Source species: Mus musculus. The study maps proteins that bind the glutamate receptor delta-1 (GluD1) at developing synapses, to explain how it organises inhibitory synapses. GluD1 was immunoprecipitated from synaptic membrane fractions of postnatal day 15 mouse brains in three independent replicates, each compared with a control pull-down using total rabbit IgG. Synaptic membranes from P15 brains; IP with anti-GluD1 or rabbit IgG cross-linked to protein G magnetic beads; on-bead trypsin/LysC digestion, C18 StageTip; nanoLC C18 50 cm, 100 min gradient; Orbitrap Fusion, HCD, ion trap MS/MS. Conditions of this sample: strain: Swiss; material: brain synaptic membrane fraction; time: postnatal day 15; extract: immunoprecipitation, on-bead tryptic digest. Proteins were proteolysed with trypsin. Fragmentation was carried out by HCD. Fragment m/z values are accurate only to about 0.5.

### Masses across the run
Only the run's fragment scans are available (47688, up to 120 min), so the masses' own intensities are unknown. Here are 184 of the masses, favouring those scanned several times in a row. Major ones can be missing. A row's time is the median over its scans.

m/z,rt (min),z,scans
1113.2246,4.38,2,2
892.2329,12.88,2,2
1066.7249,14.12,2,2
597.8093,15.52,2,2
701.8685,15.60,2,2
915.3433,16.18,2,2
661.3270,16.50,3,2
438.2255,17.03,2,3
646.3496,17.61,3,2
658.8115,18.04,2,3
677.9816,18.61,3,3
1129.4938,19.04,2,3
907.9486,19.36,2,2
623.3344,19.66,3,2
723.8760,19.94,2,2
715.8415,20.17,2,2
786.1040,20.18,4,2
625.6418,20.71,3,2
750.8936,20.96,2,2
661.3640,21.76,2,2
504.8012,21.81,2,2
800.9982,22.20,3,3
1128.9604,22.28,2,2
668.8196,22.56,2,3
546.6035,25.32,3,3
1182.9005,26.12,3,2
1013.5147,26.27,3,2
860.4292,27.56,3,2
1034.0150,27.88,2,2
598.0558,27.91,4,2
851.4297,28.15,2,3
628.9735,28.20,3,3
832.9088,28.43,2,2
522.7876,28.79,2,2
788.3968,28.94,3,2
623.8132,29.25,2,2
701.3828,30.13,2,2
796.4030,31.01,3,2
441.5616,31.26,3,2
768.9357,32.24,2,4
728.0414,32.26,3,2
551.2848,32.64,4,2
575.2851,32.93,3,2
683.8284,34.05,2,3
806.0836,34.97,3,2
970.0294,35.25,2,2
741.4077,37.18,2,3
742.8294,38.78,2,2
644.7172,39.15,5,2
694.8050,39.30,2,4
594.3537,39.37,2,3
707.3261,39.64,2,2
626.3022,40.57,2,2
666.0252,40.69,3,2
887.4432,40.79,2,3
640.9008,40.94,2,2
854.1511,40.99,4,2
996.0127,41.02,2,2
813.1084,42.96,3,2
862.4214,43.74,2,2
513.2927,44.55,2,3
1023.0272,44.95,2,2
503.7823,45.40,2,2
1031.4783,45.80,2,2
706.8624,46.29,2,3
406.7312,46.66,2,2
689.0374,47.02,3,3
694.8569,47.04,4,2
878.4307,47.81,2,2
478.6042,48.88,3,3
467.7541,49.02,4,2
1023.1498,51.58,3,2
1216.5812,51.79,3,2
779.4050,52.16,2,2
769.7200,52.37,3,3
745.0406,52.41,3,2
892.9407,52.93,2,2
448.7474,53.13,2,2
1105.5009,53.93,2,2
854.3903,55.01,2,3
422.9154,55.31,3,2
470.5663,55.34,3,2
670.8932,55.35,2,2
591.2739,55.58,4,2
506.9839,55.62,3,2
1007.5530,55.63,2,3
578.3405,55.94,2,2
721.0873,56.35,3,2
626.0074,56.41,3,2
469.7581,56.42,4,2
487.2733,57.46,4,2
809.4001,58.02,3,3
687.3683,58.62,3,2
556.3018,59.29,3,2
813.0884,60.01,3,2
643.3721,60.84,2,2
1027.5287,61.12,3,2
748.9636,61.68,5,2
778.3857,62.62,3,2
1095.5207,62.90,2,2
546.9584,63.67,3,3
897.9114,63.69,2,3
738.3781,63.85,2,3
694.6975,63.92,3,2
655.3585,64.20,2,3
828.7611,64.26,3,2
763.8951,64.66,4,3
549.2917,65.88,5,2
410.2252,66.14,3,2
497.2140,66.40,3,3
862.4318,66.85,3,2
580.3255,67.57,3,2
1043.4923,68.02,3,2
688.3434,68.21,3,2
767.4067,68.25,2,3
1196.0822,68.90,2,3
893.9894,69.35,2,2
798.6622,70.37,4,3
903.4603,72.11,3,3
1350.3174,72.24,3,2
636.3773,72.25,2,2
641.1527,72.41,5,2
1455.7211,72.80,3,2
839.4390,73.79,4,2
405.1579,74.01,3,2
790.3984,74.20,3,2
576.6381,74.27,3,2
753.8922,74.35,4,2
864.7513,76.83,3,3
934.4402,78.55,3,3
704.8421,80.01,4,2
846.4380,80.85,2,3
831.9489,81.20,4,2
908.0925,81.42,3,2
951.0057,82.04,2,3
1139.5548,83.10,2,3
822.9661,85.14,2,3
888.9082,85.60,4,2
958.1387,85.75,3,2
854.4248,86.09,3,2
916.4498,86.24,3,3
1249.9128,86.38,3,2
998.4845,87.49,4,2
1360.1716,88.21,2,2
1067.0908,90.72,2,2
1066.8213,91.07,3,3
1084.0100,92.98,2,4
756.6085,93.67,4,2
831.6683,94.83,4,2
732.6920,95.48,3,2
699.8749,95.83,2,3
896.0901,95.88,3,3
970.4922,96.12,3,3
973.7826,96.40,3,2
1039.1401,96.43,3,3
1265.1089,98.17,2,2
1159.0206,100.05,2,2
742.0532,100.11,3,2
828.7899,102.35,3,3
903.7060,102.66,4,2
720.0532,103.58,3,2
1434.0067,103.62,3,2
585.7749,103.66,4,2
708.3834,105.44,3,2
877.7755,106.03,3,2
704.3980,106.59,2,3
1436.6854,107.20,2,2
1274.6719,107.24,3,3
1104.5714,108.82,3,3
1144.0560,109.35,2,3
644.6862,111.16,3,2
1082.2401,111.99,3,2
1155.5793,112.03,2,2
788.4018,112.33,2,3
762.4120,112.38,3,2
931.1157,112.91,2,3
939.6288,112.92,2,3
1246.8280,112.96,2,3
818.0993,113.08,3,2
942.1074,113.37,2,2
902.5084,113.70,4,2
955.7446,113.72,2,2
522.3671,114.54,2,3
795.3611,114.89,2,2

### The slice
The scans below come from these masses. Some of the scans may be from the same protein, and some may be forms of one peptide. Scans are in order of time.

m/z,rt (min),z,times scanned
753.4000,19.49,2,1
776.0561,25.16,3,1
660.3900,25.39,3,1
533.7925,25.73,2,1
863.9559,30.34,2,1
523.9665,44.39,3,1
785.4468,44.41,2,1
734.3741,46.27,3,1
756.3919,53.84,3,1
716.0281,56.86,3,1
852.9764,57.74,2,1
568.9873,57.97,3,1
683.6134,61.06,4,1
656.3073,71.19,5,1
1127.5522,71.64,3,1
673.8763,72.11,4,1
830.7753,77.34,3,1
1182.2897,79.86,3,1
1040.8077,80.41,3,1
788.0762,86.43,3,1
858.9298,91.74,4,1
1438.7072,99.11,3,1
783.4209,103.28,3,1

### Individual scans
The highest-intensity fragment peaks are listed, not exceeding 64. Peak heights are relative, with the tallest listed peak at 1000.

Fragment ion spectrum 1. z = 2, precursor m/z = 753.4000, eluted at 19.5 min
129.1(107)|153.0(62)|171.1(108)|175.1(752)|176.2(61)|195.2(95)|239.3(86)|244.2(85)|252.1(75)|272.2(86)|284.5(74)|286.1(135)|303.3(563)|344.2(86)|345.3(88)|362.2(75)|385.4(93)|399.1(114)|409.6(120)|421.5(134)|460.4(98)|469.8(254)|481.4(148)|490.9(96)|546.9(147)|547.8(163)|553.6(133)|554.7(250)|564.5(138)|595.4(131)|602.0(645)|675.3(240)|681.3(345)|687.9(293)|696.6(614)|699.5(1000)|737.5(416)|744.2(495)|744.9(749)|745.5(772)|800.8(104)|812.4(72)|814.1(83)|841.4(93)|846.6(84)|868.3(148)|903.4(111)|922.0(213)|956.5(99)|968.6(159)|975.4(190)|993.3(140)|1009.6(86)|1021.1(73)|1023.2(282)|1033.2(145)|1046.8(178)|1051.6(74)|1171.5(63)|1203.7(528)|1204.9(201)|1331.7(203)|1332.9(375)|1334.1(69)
Marked peaks:
171.1: b2-H2O
175.1: y1
286.1: b3-H2O
303.3: y2
460.4: b4
602.0: y10^2+
744.9: precursor-H2O^2+
846.6: b8
975.4: b9
1046.8: y9
1203.7: b11
1331.7: b12
What it could be:
- TSDRSSVLEVEKR - 0.99
From: Protein phosphatase 1 regulatory subunit 12B (Ppp1r12b, Q8BG95)

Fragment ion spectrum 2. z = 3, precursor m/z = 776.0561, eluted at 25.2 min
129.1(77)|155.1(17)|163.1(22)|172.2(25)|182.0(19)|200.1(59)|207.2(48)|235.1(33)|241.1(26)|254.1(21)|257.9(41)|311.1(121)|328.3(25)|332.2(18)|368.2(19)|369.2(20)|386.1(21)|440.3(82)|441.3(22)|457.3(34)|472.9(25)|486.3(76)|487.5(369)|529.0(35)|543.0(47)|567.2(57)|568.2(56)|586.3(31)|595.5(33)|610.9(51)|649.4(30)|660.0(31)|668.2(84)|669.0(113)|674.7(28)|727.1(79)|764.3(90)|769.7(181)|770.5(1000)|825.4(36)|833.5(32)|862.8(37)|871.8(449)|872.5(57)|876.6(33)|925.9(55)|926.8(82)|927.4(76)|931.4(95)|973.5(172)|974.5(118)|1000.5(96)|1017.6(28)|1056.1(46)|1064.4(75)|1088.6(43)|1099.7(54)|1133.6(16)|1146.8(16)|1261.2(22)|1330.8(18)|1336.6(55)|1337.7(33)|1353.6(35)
Marked peaks:
129.1: y1-H2O
172.2: a2
200.1: b2
311.1: b3-NH3
328.3: b3
440.3: b4-NH3
441.3: b4-NH3 13C
457.3: b4
487.5: y10^2+
567.2: b5-H2O
649.4: y6
668.2: b12-H2O^2+
871.8: y17^2+
876.6: y9
926.8: y18-H2O^2+ or y18-NH3^2+
973.5: y10
974.5: y10 13C
1088.6: y11
1099.7: y21^2+
1330.8: y13
1336.6: b12-NH3
1337.7: b12-NH3 13C
1353.6: b12
What it could be:
- QAQEQPGEKLEDPGGLEGSTKK - 0.90
From: Protein phosphatase 1 regulatory subunit 12B (Ppp1r12b, Q8BG95)

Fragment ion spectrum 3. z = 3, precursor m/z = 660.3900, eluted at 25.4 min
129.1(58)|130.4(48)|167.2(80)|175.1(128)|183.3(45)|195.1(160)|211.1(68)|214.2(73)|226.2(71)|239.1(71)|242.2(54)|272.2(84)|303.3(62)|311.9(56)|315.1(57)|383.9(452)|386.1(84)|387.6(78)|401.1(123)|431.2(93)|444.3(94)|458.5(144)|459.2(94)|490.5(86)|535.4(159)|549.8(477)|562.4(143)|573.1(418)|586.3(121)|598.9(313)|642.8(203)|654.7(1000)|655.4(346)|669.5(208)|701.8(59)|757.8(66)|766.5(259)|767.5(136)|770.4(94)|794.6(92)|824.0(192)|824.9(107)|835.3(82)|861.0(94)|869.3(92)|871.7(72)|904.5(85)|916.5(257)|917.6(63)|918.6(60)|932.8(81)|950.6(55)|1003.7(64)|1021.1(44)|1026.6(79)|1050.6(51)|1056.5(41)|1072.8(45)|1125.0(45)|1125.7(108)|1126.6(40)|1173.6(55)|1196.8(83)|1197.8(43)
Marked peaks:
175.1: y1
214.2: a2
242.2: b2
383.9: y7^2+
444.3: y4
562.4: b5-NH3
573.1: y11^2+
654.7: precursor-H2O^3+
669.5: y6
766.5: y7
767.5: y7 13C
835.3: b7
869.3: y16^2+
904.5: a8
950.6: y9
What it could be:
- QLSLHKQPPALPPKPTAR - 0.90
From: Isoform 3 of Phosphatase and actin regulator 1 (Phactr1, Q2M3X8-3)

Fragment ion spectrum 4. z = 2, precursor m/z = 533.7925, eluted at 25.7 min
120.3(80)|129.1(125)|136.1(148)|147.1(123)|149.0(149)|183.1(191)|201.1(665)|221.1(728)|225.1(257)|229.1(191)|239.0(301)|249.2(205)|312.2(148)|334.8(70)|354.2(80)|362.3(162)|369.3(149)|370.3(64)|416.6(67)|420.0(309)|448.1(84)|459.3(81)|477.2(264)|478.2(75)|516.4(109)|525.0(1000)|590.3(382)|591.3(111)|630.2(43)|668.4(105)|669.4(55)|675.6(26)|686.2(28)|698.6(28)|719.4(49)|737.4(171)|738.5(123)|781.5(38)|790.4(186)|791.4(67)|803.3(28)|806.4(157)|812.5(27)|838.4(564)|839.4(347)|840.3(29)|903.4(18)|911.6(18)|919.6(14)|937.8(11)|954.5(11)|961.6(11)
Marked peaks:
129.1: y1-H2O
147.1: y1
201.1: a2
229.1: b2
239.0: y4^2+
312.2: b3-H2O
362.3: y3
369.3: y6^2+
420.0: y7^2+
459.3: b4-H2O or y4-H2O
477.2: y4 or b4
525.0: precursor-H2O^2+
590.3: y5
591.3: y5 13C
719.4: y6-H2O
737.4: y6
838.4: y7
839.4: y7 13C
903.4: b8-NH3
What it could be:
- EVTFLDSKK - 0.99
From: Inverted formin-2 (Inf2, Q0GNC1)

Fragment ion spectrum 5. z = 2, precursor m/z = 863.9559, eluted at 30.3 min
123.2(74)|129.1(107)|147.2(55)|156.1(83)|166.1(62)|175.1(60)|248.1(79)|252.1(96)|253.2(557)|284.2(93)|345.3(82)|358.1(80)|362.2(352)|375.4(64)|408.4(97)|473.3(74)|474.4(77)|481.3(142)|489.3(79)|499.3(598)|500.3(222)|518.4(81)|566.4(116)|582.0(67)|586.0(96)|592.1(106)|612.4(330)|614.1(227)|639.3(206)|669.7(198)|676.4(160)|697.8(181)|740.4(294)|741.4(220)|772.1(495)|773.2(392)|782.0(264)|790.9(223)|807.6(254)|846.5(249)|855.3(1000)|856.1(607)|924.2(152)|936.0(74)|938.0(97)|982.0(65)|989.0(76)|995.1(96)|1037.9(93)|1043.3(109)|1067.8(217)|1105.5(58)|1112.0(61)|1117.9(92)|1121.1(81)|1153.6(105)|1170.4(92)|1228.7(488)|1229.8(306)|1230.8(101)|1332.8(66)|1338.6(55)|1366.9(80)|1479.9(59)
Marked peaks:
129.1: y1-H2O
147.2: y1
248.1: y2
362.2: y3
481.3: y4-H2O
499.3: y4
500.3: y4 13C
614.1: y5
740.4: b13^2+
772.1: y13^2+
807.6: y14^2+
855.3: precursor-H2O^2+
1228.7: b11
1229.8: b11 13C
1479.9: b13
What it could be:
- IAPNGRPFFIDHNTK - 0.99
From: E3 ubiquitin-protein ligase NEDD4-like (Nedd4l, Q8CFI0)

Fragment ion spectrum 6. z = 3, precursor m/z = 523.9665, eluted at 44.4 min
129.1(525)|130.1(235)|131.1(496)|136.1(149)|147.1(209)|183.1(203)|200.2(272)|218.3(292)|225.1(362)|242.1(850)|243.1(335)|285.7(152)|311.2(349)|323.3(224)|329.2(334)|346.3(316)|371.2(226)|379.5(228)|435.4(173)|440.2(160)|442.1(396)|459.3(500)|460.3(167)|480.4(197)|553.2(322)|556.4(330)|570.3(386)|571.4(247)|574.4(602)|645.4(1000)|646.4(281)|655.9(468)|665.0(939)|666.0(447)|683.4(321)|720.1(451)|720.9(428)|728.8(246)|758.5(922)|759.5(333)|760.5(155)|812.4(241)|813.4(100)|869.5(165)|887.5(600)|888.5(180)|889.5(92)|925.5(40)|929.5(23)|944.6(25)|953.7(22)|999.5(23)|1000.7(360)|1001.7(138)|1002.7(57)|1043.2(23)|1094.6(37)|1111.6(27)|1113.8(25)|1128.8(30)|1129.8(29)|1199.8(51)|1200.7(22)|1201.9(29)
Marked peaks:
129.1: y1-H2O
147.1: y1
200.2: y2-H2O
218.3: y2
225.1: b2-NH3
242.1: b2
285.7: b5^2+
323.3: y6^2+
329.2: y3-NH3
346.3: y3
371.2: b3
379.5: y7^2+
435.4: y8-H2O^2+
442.1: b4
459.3: y4
460.3: y4 13C
556.4: b10^2+
570.3: b5
574.4: y5
645.4: y6
646.4: y6 13C
665.0: y12^2+
683.4: b6
728.8: y13^2+
758.5: y7
759.5: y7 13C
812.4: b7
813.4: b7 13C
869.5: y8-H2O
887.5: y8
888.5: y8 13C
925.5: b8
1000.7: y9
1001.7: y9 13C
1094.6: b10-NH3
1128.8: y10
1199.8: y11
1200.7: y11 13C
What it could be:
- LQEAQLELADIKAK - 0.99
From: Protein phosphatase 1 regulatory subunit 12B (Ppp1r12b, Q8BG95)

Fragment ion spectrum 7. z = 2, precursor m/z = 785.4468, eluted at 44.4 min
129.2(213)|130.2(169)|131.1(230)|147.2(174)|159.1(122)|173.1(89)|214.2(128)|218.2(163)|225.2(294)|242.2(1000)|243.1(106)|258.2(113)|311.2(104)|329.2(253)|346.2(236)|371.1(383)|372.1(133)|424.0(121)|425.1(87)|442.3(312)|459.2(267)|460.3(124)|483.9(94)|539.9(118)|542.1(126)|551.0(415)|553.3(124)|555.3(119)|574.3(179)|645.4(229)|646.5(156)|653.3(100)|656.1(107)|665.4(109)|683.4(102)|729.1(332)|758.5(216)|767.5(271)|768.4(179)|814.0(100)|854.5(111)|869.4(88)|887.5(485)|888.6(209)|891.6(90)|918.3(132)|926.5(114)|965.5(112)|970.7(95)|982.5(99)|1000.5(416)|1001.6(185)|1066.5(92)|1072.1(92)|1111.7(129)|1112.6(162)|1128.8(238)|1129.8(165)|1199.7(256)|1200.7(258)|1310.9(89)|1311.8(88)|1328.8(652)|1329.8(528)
The same neutral mass as scan 6, at another charge and at about the same time. Shared peaks include that scan's y5, y6, y7, y8, y9, y10, y11 and y13^2+.
Marked peaks:
129.2: y1-H2O
147.2: y1
214.2: a2
218.2: y2
225.2: b2-NH3
242.2: b2
329.2: y3-NH3
346.2: y3
371.1: b3
372.1: b3 13C
442.3: b4
459.2: y4
553.3: b5-NH3
574.3: y5
645.4: y6
665.4: b6-H2O
683.4: b6
729.1: y13^2+
758.5: y7
887.5: y8
888.6: y8 13C
982.5: y9-H2O
1000.5: y9
1001.6: y9 13C
1111.7: b10 or y10-NH3
1128.8: y10
1129.8: y10 13C
1199.7: y11
1328.8: y12
1329.8: y12 13C
What it could be:
- LQEAQLELADIKAK - 0.99
From: Protein phosphatase 1 regulatory subunit 12B (Ppp1r12b, Q8BG95)

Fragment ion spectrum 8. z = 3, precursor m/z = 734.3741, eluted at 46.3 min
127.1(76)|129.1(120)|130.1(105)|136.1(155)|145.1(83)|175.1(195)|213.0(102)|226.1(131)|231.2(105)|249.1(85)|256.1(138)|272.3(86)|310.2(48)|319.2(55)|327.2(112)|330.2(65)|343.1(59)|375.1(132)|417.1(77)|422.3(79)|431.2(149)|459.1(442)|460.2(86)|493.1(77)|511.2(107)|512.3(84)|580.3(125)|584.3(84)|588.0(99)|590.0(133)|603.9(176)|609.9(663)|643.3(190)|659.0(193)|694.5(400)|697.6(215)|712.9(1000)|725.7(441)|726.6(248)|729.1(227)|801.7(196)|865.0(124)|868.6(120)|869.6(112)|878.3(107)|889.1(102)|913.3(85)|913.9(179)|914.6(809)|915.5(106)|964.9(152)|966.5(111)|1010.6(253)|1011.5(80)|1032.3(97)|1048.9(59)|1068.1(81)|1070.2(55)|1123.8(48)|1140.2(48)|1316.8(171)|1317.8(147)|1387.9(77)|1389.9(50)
Marked peaks:
127.1: b2-H2O
136.1: imm. Y
145.1: b2
175.1: y1
256.1: b3-H2O
375.1: b4
609.9: y16^3+
659.0: y11^2+
694.5: y12^2+
801.7: y14^2+
868.6: y7
913.9: y16^2+
964.9: y17^2+
1316.8: y11
1317.8: y11 13C
1387.9: y12
What it could be:
- GSETPQTIAPSTYTSTYLKR - 0.99
From: Protein phosphatase 1 regulatory subunit 12B (Ppp1r12b, Q8BG95)

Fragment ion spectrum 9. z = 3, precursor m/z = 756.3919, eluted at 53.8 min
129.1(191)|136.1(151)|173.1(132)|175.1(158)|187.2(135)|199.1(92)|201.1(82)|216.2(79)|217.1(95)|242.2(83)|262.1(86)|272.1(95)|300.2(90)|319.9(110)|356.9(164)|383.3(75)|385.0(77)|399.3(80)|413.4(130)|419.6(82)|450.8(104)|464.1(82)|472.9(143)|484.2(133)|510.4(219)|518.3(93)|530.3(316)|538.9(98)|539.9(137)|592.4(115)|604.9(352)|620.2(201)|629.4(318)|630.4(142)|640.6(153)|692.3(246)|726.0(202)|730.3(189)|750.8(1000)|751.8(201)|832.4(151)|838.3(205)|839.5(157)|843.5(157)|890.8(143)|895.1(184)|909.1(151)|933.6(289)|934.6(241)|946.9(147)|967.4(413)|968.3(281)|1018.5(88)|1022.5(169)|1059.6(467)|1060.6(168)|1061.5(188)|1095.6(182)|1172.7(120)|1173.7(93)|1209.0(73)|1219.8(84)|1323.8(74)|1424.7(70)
Marked peaks:
129.1: a1
173.1: b3^2+
175.1: y1
216.2: a2
262.1: y2
319.9: y5^2+
472.9: b9^2+
484.2: y8^2+
510.4: y4
530.3: b5 or b10^2+
604.9: y10^2+
629.4: b6
630.4: b6 13C
730.3: b7
838.3: y7
843.5: b8
967.4: y8
968.3: y8 13C
1059.6: b10
1060.6: b10 13C
1095.6: y9
1172.7: b11
1173.7: b11 13C
1323.8: y11
1424.7: y12
What it could be:
- RSTQGVTLTDLQEAEKTFSR - 0.99
From: Protein phosphatase 1 regulatory subunit 12B (Ppp1r12b, Q8BG95)

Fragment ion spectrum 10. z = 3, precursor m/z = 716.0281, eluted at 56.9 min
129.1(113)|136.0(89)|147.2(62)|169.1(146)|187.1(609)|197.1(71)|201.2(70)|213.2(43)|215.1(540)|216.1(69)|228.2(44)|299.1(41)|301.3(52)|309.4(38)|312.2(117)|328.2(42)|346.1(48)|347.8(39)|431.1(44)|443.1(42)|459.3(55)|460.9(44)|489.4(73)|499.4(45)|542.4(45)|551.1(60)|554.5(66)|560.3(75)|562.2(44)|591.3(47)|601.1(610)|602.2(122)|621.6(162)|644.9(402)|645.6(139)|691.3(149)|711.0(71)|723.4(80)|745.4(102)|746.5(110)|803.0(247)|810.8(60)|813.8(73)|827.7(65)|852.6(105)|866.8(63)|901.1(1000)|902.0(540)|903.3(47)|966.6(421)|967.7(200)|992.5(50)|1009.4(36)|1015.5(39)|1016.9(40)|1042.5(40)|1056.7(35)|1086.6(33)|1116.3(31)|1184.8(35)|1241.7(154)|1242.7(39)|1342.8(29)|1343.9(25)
Marked peaks:
129.1: y1-H2O
136.0: imm. Y
147.2: y1
187.1: a2
197.1: b2-H2O
215.1: b2
328.2: b3-H2O
346.1: b3
443.1: b4
542.4: b5
551.1: y5
601.1: y16^3+
621.6: y11^2+
644.9: y17^3+
745.4: y13^2+
803.0: y14^2+
852.6: y15^2+
901.1: y16^2+
966.6: y17^2+
1241.7: y11
1242.7: y11 13C
1342.8: y12
1343.9: y12 13C
What it could be:
- DVMPVDFTPKDNVHGLAYK - 0.99
From: G patch domain-containing protein 1 (Gpatch1, Q9DBM1)

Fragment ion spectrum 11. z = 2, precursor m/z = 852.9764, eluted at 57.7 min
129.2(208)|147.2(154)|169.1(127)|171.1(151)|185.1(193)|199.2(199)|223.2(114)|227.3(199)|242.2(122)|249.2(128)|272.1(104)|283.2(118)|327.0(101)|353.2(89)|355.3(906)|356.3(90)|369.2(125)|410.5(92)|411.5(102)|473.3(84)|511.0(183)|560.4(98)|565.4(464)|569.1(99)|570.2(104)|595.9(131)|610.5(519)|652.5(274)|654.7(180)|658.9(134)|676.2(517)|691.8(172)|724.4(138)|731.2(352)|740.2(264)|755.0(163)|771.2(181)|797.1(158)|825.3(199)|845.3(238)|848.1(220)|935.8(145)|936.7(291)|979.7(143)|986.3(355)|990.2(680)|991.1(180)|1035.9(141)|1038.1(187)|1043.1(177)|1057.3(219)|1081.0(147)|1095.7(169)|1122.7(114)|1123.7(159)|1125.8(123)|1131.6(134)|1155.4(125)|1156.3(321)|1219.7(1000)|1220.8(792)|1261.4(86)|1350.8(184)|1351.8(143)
Marked peaks:
129.2: y1-H2O
147.2: y1
199.2: a2
227.3: b2
355.3: b3
356.3: b3 13C
473.3: y4
560.4: y5
565.4: b5-H2O
610.5: y11^2+
652.5: b6-H2O
676.2: y12^2+
731.2: y13-H2O^2+
740.2: y13^2+
936.7: y8
1122.7: y10
1219.7: y11
1220.8: y11 13C
1350.8: y12
1351.8: y12 13C
What it could be:
- LLQMPSVVNYSGLRK - 0.99
From: Inverted formin-2 (Inf2, Q0GNC1)

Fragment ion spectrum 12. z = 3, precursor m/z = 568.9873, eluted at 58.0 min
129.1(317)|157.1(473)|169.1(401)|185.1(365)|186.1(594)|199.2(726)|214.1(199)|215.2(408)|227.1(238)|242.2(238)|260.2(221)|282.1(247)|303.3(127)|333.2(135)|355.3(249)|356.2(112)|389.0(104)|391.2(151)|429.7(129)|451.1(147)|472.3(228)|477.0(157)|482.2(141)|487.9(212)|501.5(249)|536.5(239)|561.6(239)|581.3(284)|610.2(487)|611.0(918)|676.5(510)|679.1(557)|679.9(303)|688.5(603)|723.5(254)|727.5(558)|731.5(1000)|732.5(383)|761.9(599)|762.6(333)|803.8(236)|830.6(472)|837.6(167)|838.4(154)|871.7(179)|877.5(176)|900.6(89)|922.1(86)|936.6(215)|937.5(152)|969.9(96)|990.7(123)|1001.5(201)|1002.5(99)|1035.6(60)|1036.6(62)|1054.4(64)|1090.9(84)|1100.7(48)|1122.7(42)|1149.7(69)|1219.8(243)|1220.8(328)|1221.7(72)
Same neutral mass as scan 11, at another charge and at about the same time. Recurring here: scan 11's b2, b3, y8, y10, y11 and y11^2+.
Marked peaks:
129.1: y1-H2O
199.2: a2
227.1: b2
303.3: y2
355.3: b3
451.1: y12^3+
561.6: y10^2+
610.2: y11^2+
723.5: y6
837.6: y7
936.6: y8
937.5: y8 13C
1035.6: y9
1122.7: y10
1219.8: y11
What it could be:
- LLQMPSVVNYSGLRK - 0.99
From: Inverted formin-2 (Inf2, Q0GNC1)

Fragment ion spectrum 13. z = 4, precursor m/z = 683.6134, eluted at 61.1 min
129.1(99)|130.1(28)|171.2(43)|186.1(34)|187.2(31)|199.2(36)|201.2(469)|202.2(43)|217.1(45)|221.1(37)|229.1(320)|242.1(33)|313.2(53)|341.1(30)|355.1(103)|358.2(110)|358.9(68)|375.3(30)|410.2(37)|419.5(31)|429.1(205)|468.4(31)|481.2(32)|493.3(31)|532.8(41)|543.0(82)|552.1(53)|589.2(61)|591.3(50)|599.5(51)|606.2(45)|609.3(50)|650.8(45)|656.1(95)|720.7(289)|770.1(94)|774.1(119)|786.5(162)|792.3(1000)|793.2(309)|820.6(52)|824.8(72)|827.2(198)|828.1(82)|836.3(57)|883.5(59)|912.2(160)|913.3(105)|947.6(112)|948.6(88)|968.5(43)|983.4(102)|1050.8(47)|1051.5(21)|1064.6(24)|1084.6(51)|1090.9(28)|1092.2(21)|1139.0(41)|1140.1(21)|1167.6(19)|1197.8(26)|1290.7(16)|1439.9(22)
Marked peaks:
129.1: y1-H2O
201.2: a2
229.1: b2
358.2: b3
543.0: y10^2+
552.1: b5
599.5: y11^2+
656.1: y12^2+ or y19^3+
720.7: y13^2+
770.1: y14^2+
786.5: y23-H2O^3+ or y23-NH3^3+
792.3: y23^3+
827.2: y15^2+
883.5: y16^2+
912.2: y17^2+
947.6: y9 or y18^2+
983.4: y19^2+
1051.5: a11
1084.6: y10
1090.9: y21^2+
1139.0: y22^2+
1197.8: y11
1439.9: y13
What it could be:
- DLEPPSQAAGINVEIIHSEASANLKK - 0.99
From: Inverted formin-2 (Inf2, Q0GNC1)

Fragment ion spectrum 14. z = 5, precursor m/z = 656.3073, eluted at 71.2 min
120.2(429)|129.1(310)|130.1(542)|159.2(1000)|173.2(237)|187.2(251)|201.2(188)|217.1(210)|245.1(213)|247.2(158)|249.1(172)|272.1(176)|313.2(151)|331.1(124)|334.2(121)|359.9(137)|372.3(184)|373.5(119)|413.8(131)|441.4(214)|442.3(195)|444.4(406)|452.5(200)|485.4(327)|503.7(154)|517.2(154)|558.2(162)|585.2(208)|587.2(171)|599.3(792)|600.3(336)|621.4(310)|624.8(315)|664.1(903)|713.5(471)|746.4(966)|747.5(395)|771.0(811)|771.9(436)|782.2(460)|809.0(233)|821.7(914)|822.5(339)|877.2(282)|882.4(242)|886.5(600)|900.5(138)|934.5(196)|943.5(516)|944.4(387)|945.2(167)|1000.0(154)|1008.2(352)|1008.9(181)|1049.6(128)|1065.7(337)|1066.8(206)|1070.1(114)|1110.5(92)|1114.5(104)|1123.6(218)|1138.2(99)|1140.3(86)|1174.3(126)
Marked peaks:
120.2: imm. F
129.1: a1
159.2: imm. W
313.2: y5^2+
372.3: b4
441.4: y3
485.4: b5
517.2: b9^2+
599.3: b6
600.3: b6 13C
664.1: y11^2+
713.5: y12^2+
746.4: b7
747.5: b7 13C
771.0: y13^2+
821.7: y14^2+
882.4: y7
934.5: y16-H2O^2+
943.5: y16^2+
1008.2: y17^2+
1065.7: y18^2+
1110.5: y9
What it could be:
- RGTGINFWTNDEDETDVSEEVKEALHER as its M+1 isotope - 0.98
From: Protein phosphatase 1 regulatory subunit 12B (Ppp1r12b, Q8BG95)

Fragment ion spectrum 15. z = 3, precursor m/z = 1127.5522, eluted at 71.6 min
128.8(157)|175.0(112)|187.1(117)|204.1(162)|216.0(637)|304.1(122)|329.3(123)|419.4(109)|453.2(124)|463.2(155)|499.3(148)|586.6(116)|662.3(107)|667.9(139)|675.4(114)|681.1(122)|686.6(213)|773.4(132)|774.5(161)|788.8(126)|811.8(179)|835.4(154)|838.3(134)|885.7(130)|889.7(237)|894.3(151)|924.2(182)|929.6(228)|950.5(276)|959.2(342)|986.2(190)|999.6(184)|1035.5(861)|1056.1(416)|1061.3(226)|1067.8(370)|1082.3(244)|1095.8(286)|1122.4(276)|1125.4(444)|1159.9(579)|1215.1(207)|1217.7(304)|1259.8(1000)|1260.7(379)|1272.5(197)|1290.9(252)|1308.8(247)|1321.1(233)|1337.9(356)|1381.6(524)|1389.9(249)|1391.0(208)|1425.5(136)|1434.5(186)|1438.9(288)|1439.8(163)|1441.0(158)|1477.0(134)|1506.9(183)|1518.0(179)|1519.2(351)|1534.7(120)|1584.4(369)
Marked peaks:
175.0: y1
216.0: b2
329.3: b3-H2O
419.4: y3
686.6: y6
773.4: y7
929.6: y9
950.5: b10
1056.1: y31^3+
1159.9: y22^2+
1217.7: b24-H2O^2+
1259.8: y24^2+
1337.9: y26^2+
1381.6: y27^2+
1438.9: y28^2+
1518.0: y30^2+
What it could be:
- SQMSADSGVSLTSASQRTDQDSVIGVSPAVMIR - 0.90
From: MAP kinase-activating death domain protein (Madd, Q80U28)

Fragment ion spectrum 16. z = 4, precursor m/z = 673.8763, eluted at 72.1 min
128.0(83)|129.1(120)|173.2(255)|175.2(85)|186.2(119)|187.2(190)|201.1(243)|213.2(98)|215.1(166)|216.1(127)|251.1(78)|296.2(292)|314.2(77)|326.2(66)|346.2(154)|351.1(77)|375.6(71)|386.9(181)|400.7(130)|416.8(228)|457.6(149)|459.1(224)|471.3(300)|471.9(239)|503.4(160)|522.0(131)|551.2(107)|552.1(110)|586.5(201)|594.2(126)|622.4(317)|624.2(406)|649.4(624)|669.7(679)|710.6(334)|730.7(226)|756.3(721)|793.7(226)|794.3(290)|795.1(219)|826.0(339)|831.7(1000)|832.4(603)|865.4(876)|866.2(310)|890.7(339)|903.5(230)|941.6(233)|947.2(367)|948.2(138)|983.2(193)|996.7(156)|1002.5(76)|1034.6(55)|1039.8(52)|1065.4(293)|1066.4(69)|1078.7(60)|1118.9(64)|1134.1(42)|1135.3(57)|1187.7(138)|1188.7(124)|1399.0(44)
Marked peaks:
173.2: a2
175.2: y1
201.1: b2
296.2: b3-H2O
314.2: b3
351.1: b6^2+
400.7: b7^2+
457.6: b8^2+
471.3: y8^2+
503.4: y4
522.0: b9^2+
551.2: y14^3+
586.5: b10^2+
594.2: y15^3+
669.7: precursor-H2O^4+
710.6: y18^3+
756.3: y19^3+
826.0: y14^2+
831.7: y21^3+
865.4: y22^3+
890.7: y15^2+
941.6: y8
947.2: y16^2+
996.7: y17^2+
1065.4: y18^2+
1078.7: y9
What it could be:
- VTLLHHVLEEVEKSHPDLLQLSR - 0.99
From: Inverted formin-2 (Inf2, Q0GNC1)

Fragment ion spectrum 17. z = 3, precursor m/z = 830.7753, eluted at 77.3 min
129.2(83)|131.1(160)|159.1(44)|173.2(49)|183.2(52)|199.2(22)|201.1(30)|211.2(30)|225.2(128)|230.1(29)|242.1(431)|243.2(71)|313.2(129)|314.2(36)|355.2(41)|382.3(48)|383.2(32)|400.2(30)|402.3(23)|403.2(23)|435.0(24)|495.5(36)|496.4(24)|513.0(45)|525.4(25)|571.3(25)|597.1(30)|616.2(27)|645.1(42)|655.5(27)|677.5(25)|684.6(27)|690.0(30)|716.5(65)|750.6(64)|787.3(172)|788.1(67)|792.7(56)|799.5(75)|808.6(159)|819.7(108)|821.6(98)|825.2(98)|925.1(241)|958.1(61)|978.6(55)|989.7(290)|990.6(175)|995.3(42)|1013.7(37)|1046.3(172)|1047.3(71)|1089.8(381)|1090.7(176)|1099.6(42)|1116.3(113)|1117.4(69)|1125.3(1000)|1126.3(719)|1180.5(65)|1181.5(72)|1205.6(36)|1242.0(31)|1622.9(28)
Marked peaks:
129.2: y1-H2O
225.2: b2-NH3
242.1: b2
313.2: b3
382.3: b4-H2O
400.2: b4
403.2: y3
716.5: y6
750.6: y20^3+
787.3: y21-H2O^3+
821.6: b15-H2O^2+
825.2: precursor-H2O^3+
925.1: y16^2+
978.6: y8
989.7: y17^2+
1046.3: y18^2+
1089.8: y19^2+
1099.6: b20-H2O^2+
1116.3: y20-H2O^2+
1125.3: y20^2+
1205.6: y10
What it could be:
- LQASIEASQELDKVFDAIEQKK - 0.90
From: Inverted formin-2 (Inf2, Q0GNC1)

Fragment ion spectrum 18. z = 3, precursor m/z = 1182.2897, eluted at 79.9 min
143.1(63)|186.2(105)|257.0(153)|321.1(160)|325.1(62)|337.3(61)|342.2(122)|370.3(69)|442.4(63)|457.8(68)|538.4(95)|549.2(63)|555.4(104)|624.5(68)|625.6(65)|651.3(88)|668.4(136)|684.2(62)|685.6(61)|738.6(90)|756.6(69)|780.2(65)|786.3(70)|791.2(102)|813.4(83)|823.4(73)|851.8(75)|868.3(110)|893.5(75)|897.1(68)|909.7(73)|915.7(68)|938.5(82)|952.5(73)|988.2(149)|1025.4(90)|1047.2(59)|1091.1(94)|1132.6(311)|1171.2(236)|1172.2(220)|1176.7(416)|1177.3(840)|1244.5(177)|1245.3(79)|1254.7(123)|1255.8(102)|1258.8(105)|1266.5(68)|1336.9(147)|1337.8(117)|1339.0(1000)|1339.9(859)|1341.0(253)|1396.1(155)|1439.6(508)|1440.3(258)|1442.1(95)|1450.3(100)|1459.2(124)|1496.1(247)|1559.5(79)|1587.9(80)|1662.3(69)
Marked peaks:
186.2: b2
257.0: b3
342.2: a4
370.3: b4
538.4: b6-NH3 or b12-H2O^2+
555.4: b6
651.3: b7-NH3
668.4: b7
684.2: y6
813.4: y7
868.3: b18^2+ or b9
1254.7: y23^2+
1339.0: y25^2+
1559.5: y29^2+
1587.9: y30^2+
What it could be:
- ANAIGQISLPAGSQAEINQGLWNSGPREPEIVVK as its M+1 isotope - 0.45
- ANAIGQISLPAGSQAEINQGLWN[Deamidated]SGPREPEIVVK - 0.20
- ANAIGQISLPAGSQAEIN[Deamidated]QGLWNSGPREPEIVVK - 0.05
From: G protein-regulated inducer of neurite outgrowth 3 (Gprin3, Q8BWS5), if the peptide is right

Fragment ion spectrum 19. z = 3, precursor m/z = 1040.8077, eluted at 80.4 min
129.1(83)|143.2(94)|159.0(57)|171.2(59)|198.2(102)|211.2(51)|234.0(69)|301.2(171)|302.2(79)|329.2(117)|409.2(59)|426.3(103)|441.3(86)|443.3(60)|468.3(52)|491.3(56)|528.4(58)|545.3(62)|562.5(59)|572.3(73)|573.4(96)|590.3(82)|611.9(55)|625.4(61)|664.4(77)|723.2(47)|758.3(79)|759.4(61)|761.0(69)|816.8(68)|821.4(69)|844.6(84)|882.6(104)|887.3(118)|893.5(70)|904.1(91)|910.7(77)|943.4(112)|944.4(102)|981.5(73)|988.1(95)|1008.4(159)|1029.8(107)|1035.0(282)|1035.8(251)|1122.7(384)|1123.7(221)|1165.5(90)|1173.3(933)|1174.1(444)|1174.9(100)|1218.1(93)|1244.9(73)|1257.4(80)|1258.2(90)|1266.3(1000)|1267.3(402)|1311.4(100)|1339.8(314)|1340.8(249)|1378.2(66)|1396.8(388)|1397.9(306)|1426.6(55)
Marked peaks:
198.2: b3-H2O
301.2: a4
329.2: b4
426.3: b5-NH3
441.3: y3
443.3: b5
491.3: y8^2+
572.3: b6-H2O
573.4: b6-NH3
590.3: b6
625.4: y5
758.3: b7-H2O
821.4: y14^2+
844.6: y21^3+
882.6: y7
893.5: y22^3+
943.4: y16^2+
981.5: y8
1008.4: y17^2+
1035.0: precursor-H2O^3+
1122.7: y19^2+
1173.3: y20^2+
1266.3: y21^2+
1339.8: y22^2+
1396.8: y23^2+
What it could be:
- GTGINFWTNDEDETDVSEEVKEALHER - 0.99
From: Protein phosphatase 1 regulatory subunit 12B (Ppp1r12b, Q8BG95)

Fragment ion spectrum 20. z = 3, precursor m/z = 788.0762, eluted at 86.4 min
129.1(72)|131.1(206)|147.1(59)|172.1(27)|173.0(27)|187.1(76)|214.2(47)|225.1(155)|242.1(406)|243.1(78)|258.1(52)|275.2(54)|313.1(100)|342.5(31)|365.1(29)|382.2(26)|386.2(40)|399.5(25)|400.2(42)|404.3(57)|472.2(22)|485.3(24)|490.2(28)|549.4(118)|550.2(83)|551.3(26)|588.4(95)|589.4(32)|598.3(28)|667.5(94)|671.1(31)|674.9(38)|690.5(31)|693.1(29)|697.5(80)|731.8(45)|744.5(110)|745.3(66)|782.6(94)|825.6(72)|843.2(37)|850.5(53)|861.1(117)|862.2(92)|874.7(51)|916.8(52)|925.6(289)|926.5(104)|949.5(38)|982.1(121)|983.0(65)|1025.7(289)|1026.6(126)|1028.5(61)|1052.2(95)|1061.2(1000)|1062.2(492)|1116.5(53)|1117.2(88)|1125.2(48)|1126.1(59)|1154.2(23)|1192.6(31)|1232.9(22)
Against scan 17, the neutral mass is about 128.10 Da lighter. The peaks in common include scan 17's b2, b3 and b4. Moved by the same mass, divided by the ion's charge: scan 17's y3 to 275.2 (y2 here), y6 to 588.4 (y5 here), y8 to 850.5 (y7 here), y16^2+ to 861.1 (y15^2+ here), y17^2+ to 925.6 (y16^2+ here).
Marked peaks:
147.1: y1
214.2: a2
225.1: b2-NH3
242.1: b2
258.1: y2-NH3
275.2: y2
313.1: b3
382.2: b4-H2O
386.2: y3-H2O
400.2: b4
404.3: y3
588.4: y5
589.4: y5 13C
744.5: y20-H2O^3+
825.6: y14^2+
850.5: y7
861.1: y15^2+
925.6: y16^2+
949.5: y8
982.1: y17^2+
1025.7: y18^2+
1052.2: y19-H2O^2+
1061.2: y19^2+
1125.2: y20^2+
1192.6: y10
What it could be:
- LQASIEASQELDKVFDAIEQK - 0.99
From: Inverted formin-2 (Inf2, Q0GNC1)

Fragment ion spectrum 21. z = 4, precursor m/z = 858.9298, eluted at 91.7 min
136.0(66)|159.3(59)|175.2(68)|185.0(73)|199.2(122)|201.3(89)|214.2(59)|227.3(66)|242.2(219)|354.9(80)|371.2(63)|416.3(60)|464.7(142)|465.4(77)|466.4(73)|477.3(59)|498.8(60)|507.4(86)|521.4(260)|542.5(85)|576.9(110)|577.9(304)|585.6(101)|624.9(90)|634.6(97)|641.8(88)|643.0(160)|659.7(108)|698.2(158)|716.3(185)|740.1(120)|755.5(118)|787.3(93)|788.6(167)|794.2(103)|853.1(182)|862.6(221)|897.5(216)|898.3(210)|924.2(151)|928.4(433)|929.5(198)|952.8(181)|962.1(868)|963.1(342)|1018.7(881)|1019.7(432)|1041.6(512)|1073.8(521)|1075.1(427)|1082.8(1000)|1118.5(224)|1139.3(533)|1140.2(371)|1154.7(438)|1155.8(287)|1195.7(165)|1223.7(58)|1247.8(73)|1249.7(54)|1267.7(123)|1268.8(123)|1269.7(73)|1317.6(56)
Marked peaks:
136.0: b2^2+
175.2: y1
242.2: a2
416.3: y3
464.7: b8^2+
521.4: b9^2+
577.9: b10^2+
634.6: b11^2+
641.8: y16^3+
788.6: y13^2+
853.1: y14-H2O^2+
897.5: y15^2+ or y23^3+
928.4: b8 or b16^2+
962.1: y16^2+
1018.7: y17^2+
1041.6: b9
1082.8: y18^2+
1118.5: y9
1139.3: y19^2+
1154.7: b10
1155.8: b10 13C
1195.7: y20^2+
1249.7: b11-H2O
1267.7: b11
1268.8: b11 13C
1317.6: y11
What it could be:
- LRDLEDADLLIQLEAFEEAKAEDEEELQR as its M+2 isotope - 0.99
From: Inverted formin-2 (Inf2, Q0GNC1)

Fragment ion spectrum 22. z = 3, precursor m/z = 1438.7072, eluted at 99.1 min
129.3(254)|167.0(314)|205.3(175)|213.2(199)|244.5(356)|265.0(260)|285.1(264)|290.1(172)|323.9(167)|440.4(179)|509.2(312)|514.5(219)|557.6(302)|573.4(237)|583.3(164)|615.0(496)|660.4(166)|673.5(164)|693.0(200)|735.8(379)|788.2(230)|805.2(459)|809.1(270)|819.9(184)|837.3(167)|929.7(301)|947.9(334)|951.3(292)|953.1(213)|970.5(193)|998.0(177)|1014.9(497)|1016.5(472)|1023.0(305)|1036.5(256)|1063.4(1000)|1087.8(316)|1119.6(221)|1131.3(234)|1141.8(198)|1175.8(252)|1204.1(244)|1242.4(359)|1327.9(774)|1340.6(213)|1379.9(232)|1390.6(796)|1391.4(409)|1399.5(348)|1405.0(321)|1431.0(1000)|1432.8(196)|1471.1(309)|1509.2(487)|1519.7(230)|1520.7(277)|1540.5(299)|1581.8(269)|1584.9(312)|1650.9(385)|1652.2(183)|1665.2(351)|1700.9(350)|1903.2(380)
Marked peaks: -
What it could be: none found

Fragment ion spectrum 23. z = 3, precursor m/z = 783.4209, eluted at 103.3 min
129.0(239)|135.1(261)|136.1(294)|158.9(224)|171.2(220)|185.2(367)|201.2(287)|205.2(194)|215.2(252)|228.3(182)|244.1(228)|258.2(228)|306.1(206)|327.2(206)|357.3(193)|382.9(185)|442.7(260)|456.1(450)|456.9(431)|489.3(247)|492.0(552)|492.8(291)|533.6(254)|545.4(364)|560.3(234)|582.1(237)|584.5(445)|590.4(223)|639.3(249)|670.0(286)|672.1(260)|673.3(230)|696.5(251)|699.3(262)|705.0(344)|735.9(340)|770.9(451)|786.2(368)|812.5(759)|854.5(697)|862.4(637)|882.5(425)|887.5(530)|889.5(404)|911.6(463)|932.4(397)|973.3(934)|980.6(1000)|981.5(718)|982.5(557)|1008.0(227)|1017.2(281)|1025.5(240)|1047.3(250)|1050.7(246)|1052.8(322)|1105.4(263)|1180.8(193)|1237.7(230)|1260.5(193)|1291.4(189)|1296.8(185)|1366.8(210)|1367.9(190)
Marked peaks:
228.3: b2 or y2-H2O
492.0: b9^2+
533.6: y5
582.1: y11-H2O^2+
699.3: b6
812.5: b7
911.6: b8
980.6: y9
981.5: y9 13C
1180.8: y11
1237.7: b12-H2O
1366.8: y13
1367.9: y13 13C
What it could be:
- NLRSDLLVAADSITNTMSSLVK - 0.90
From: Dystrobrevin alpha (Dtna, Q9D2N4)

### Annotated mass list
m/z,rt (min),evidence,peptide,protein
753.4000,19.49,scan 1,TSDRSSVLEVEKR,Ppp1r12b
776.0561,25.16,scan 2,QAQEQPGEKLEDPGGLEGSTKK,Ppp1r12b
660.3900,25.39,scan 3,QLSLHKQPPALPPKPTAR,Phactr1
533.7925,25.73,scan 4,EVTFLDSKK,Inf2
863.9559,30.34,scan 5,IAPNGRPFFIDHNTK,Nedd4l
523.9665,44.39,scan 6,LQEAQLELADIKAK,Ppp1r12b
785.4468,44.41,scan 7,LQEAQLELADIKAK,Ppp1r12b
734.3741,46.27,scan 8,GSETPQTIAPSTYTSTYLKR,Ppp1r12b
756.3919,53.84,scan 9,RSTQGVTLTDLQEAEKTFSR,Ppp1r12b
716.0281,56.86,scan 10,DVMPVDFTPKDNVHGLAYK,Gpatch1
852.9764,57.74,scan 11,LLQMPSVVNYSGLRK,Inf2
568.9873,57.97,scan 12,LLQMPSVVNYSGLRK,Inf2
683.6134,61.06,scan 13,DLEPPSQAAGINVEIIHSEASANLKK,Inf2
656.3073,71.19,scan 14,RGTGINFWTNDEDETDVSEEVKEALHER as its M+1 isotope,Ppp1r12b
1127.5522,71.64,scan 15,SQMSADSGVSLTSASQRTDQDSVIGVSPAVMIR,Madd
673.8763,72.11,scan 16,VTLLHHVLEEVEKSHPDLLQLSR,Inf2
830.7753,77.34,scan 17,LQASIEASQELDKVFDAIEQKK,Inf2
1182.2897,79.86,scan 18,ANAIGQISLPAGSQAEINQGLWNSGPREPEIVVK as its M+1 isotope (only a guess),"Gprin3, if the peptide is right"
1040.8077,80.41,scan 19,GTGINFWTNDEDETDVSEEVKEALHER,Ppp1r12b
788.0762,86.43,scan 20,LQASIEASQELDKVFDAIEQK,Inf2
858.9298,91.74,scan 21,LRDLEDADLLIQLEAFEEAKAEDEEELQR as its M+2 isotope,Inf2
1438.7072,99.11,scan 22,unassigned,-
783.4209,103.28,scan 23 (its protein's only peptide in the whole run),NLRSDLLVAADSITNTMSSLVK,Dtna (rests on one peptide)

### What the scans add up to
- Scans 1, 2, 6, 7, 8, 9, 14 and 19: 7 peptides of Protein phosphatase 1 regulatory subunit 12B (Ppp1r12b, Q8BG95). These scans cover residues 536-555, 643-662, 668-689, 800-827, 894-907 and 919-931 of its 976 residues.
- Scans 4, 11, 12, 13, 16, 17, 20 and 21: 7 peptides of Inverted formin-2 (Inf2, Q0GNC1). These scans cover residues 41-55, 233-261, 662-670, 831-879 and 902-923 of its 1273 residues.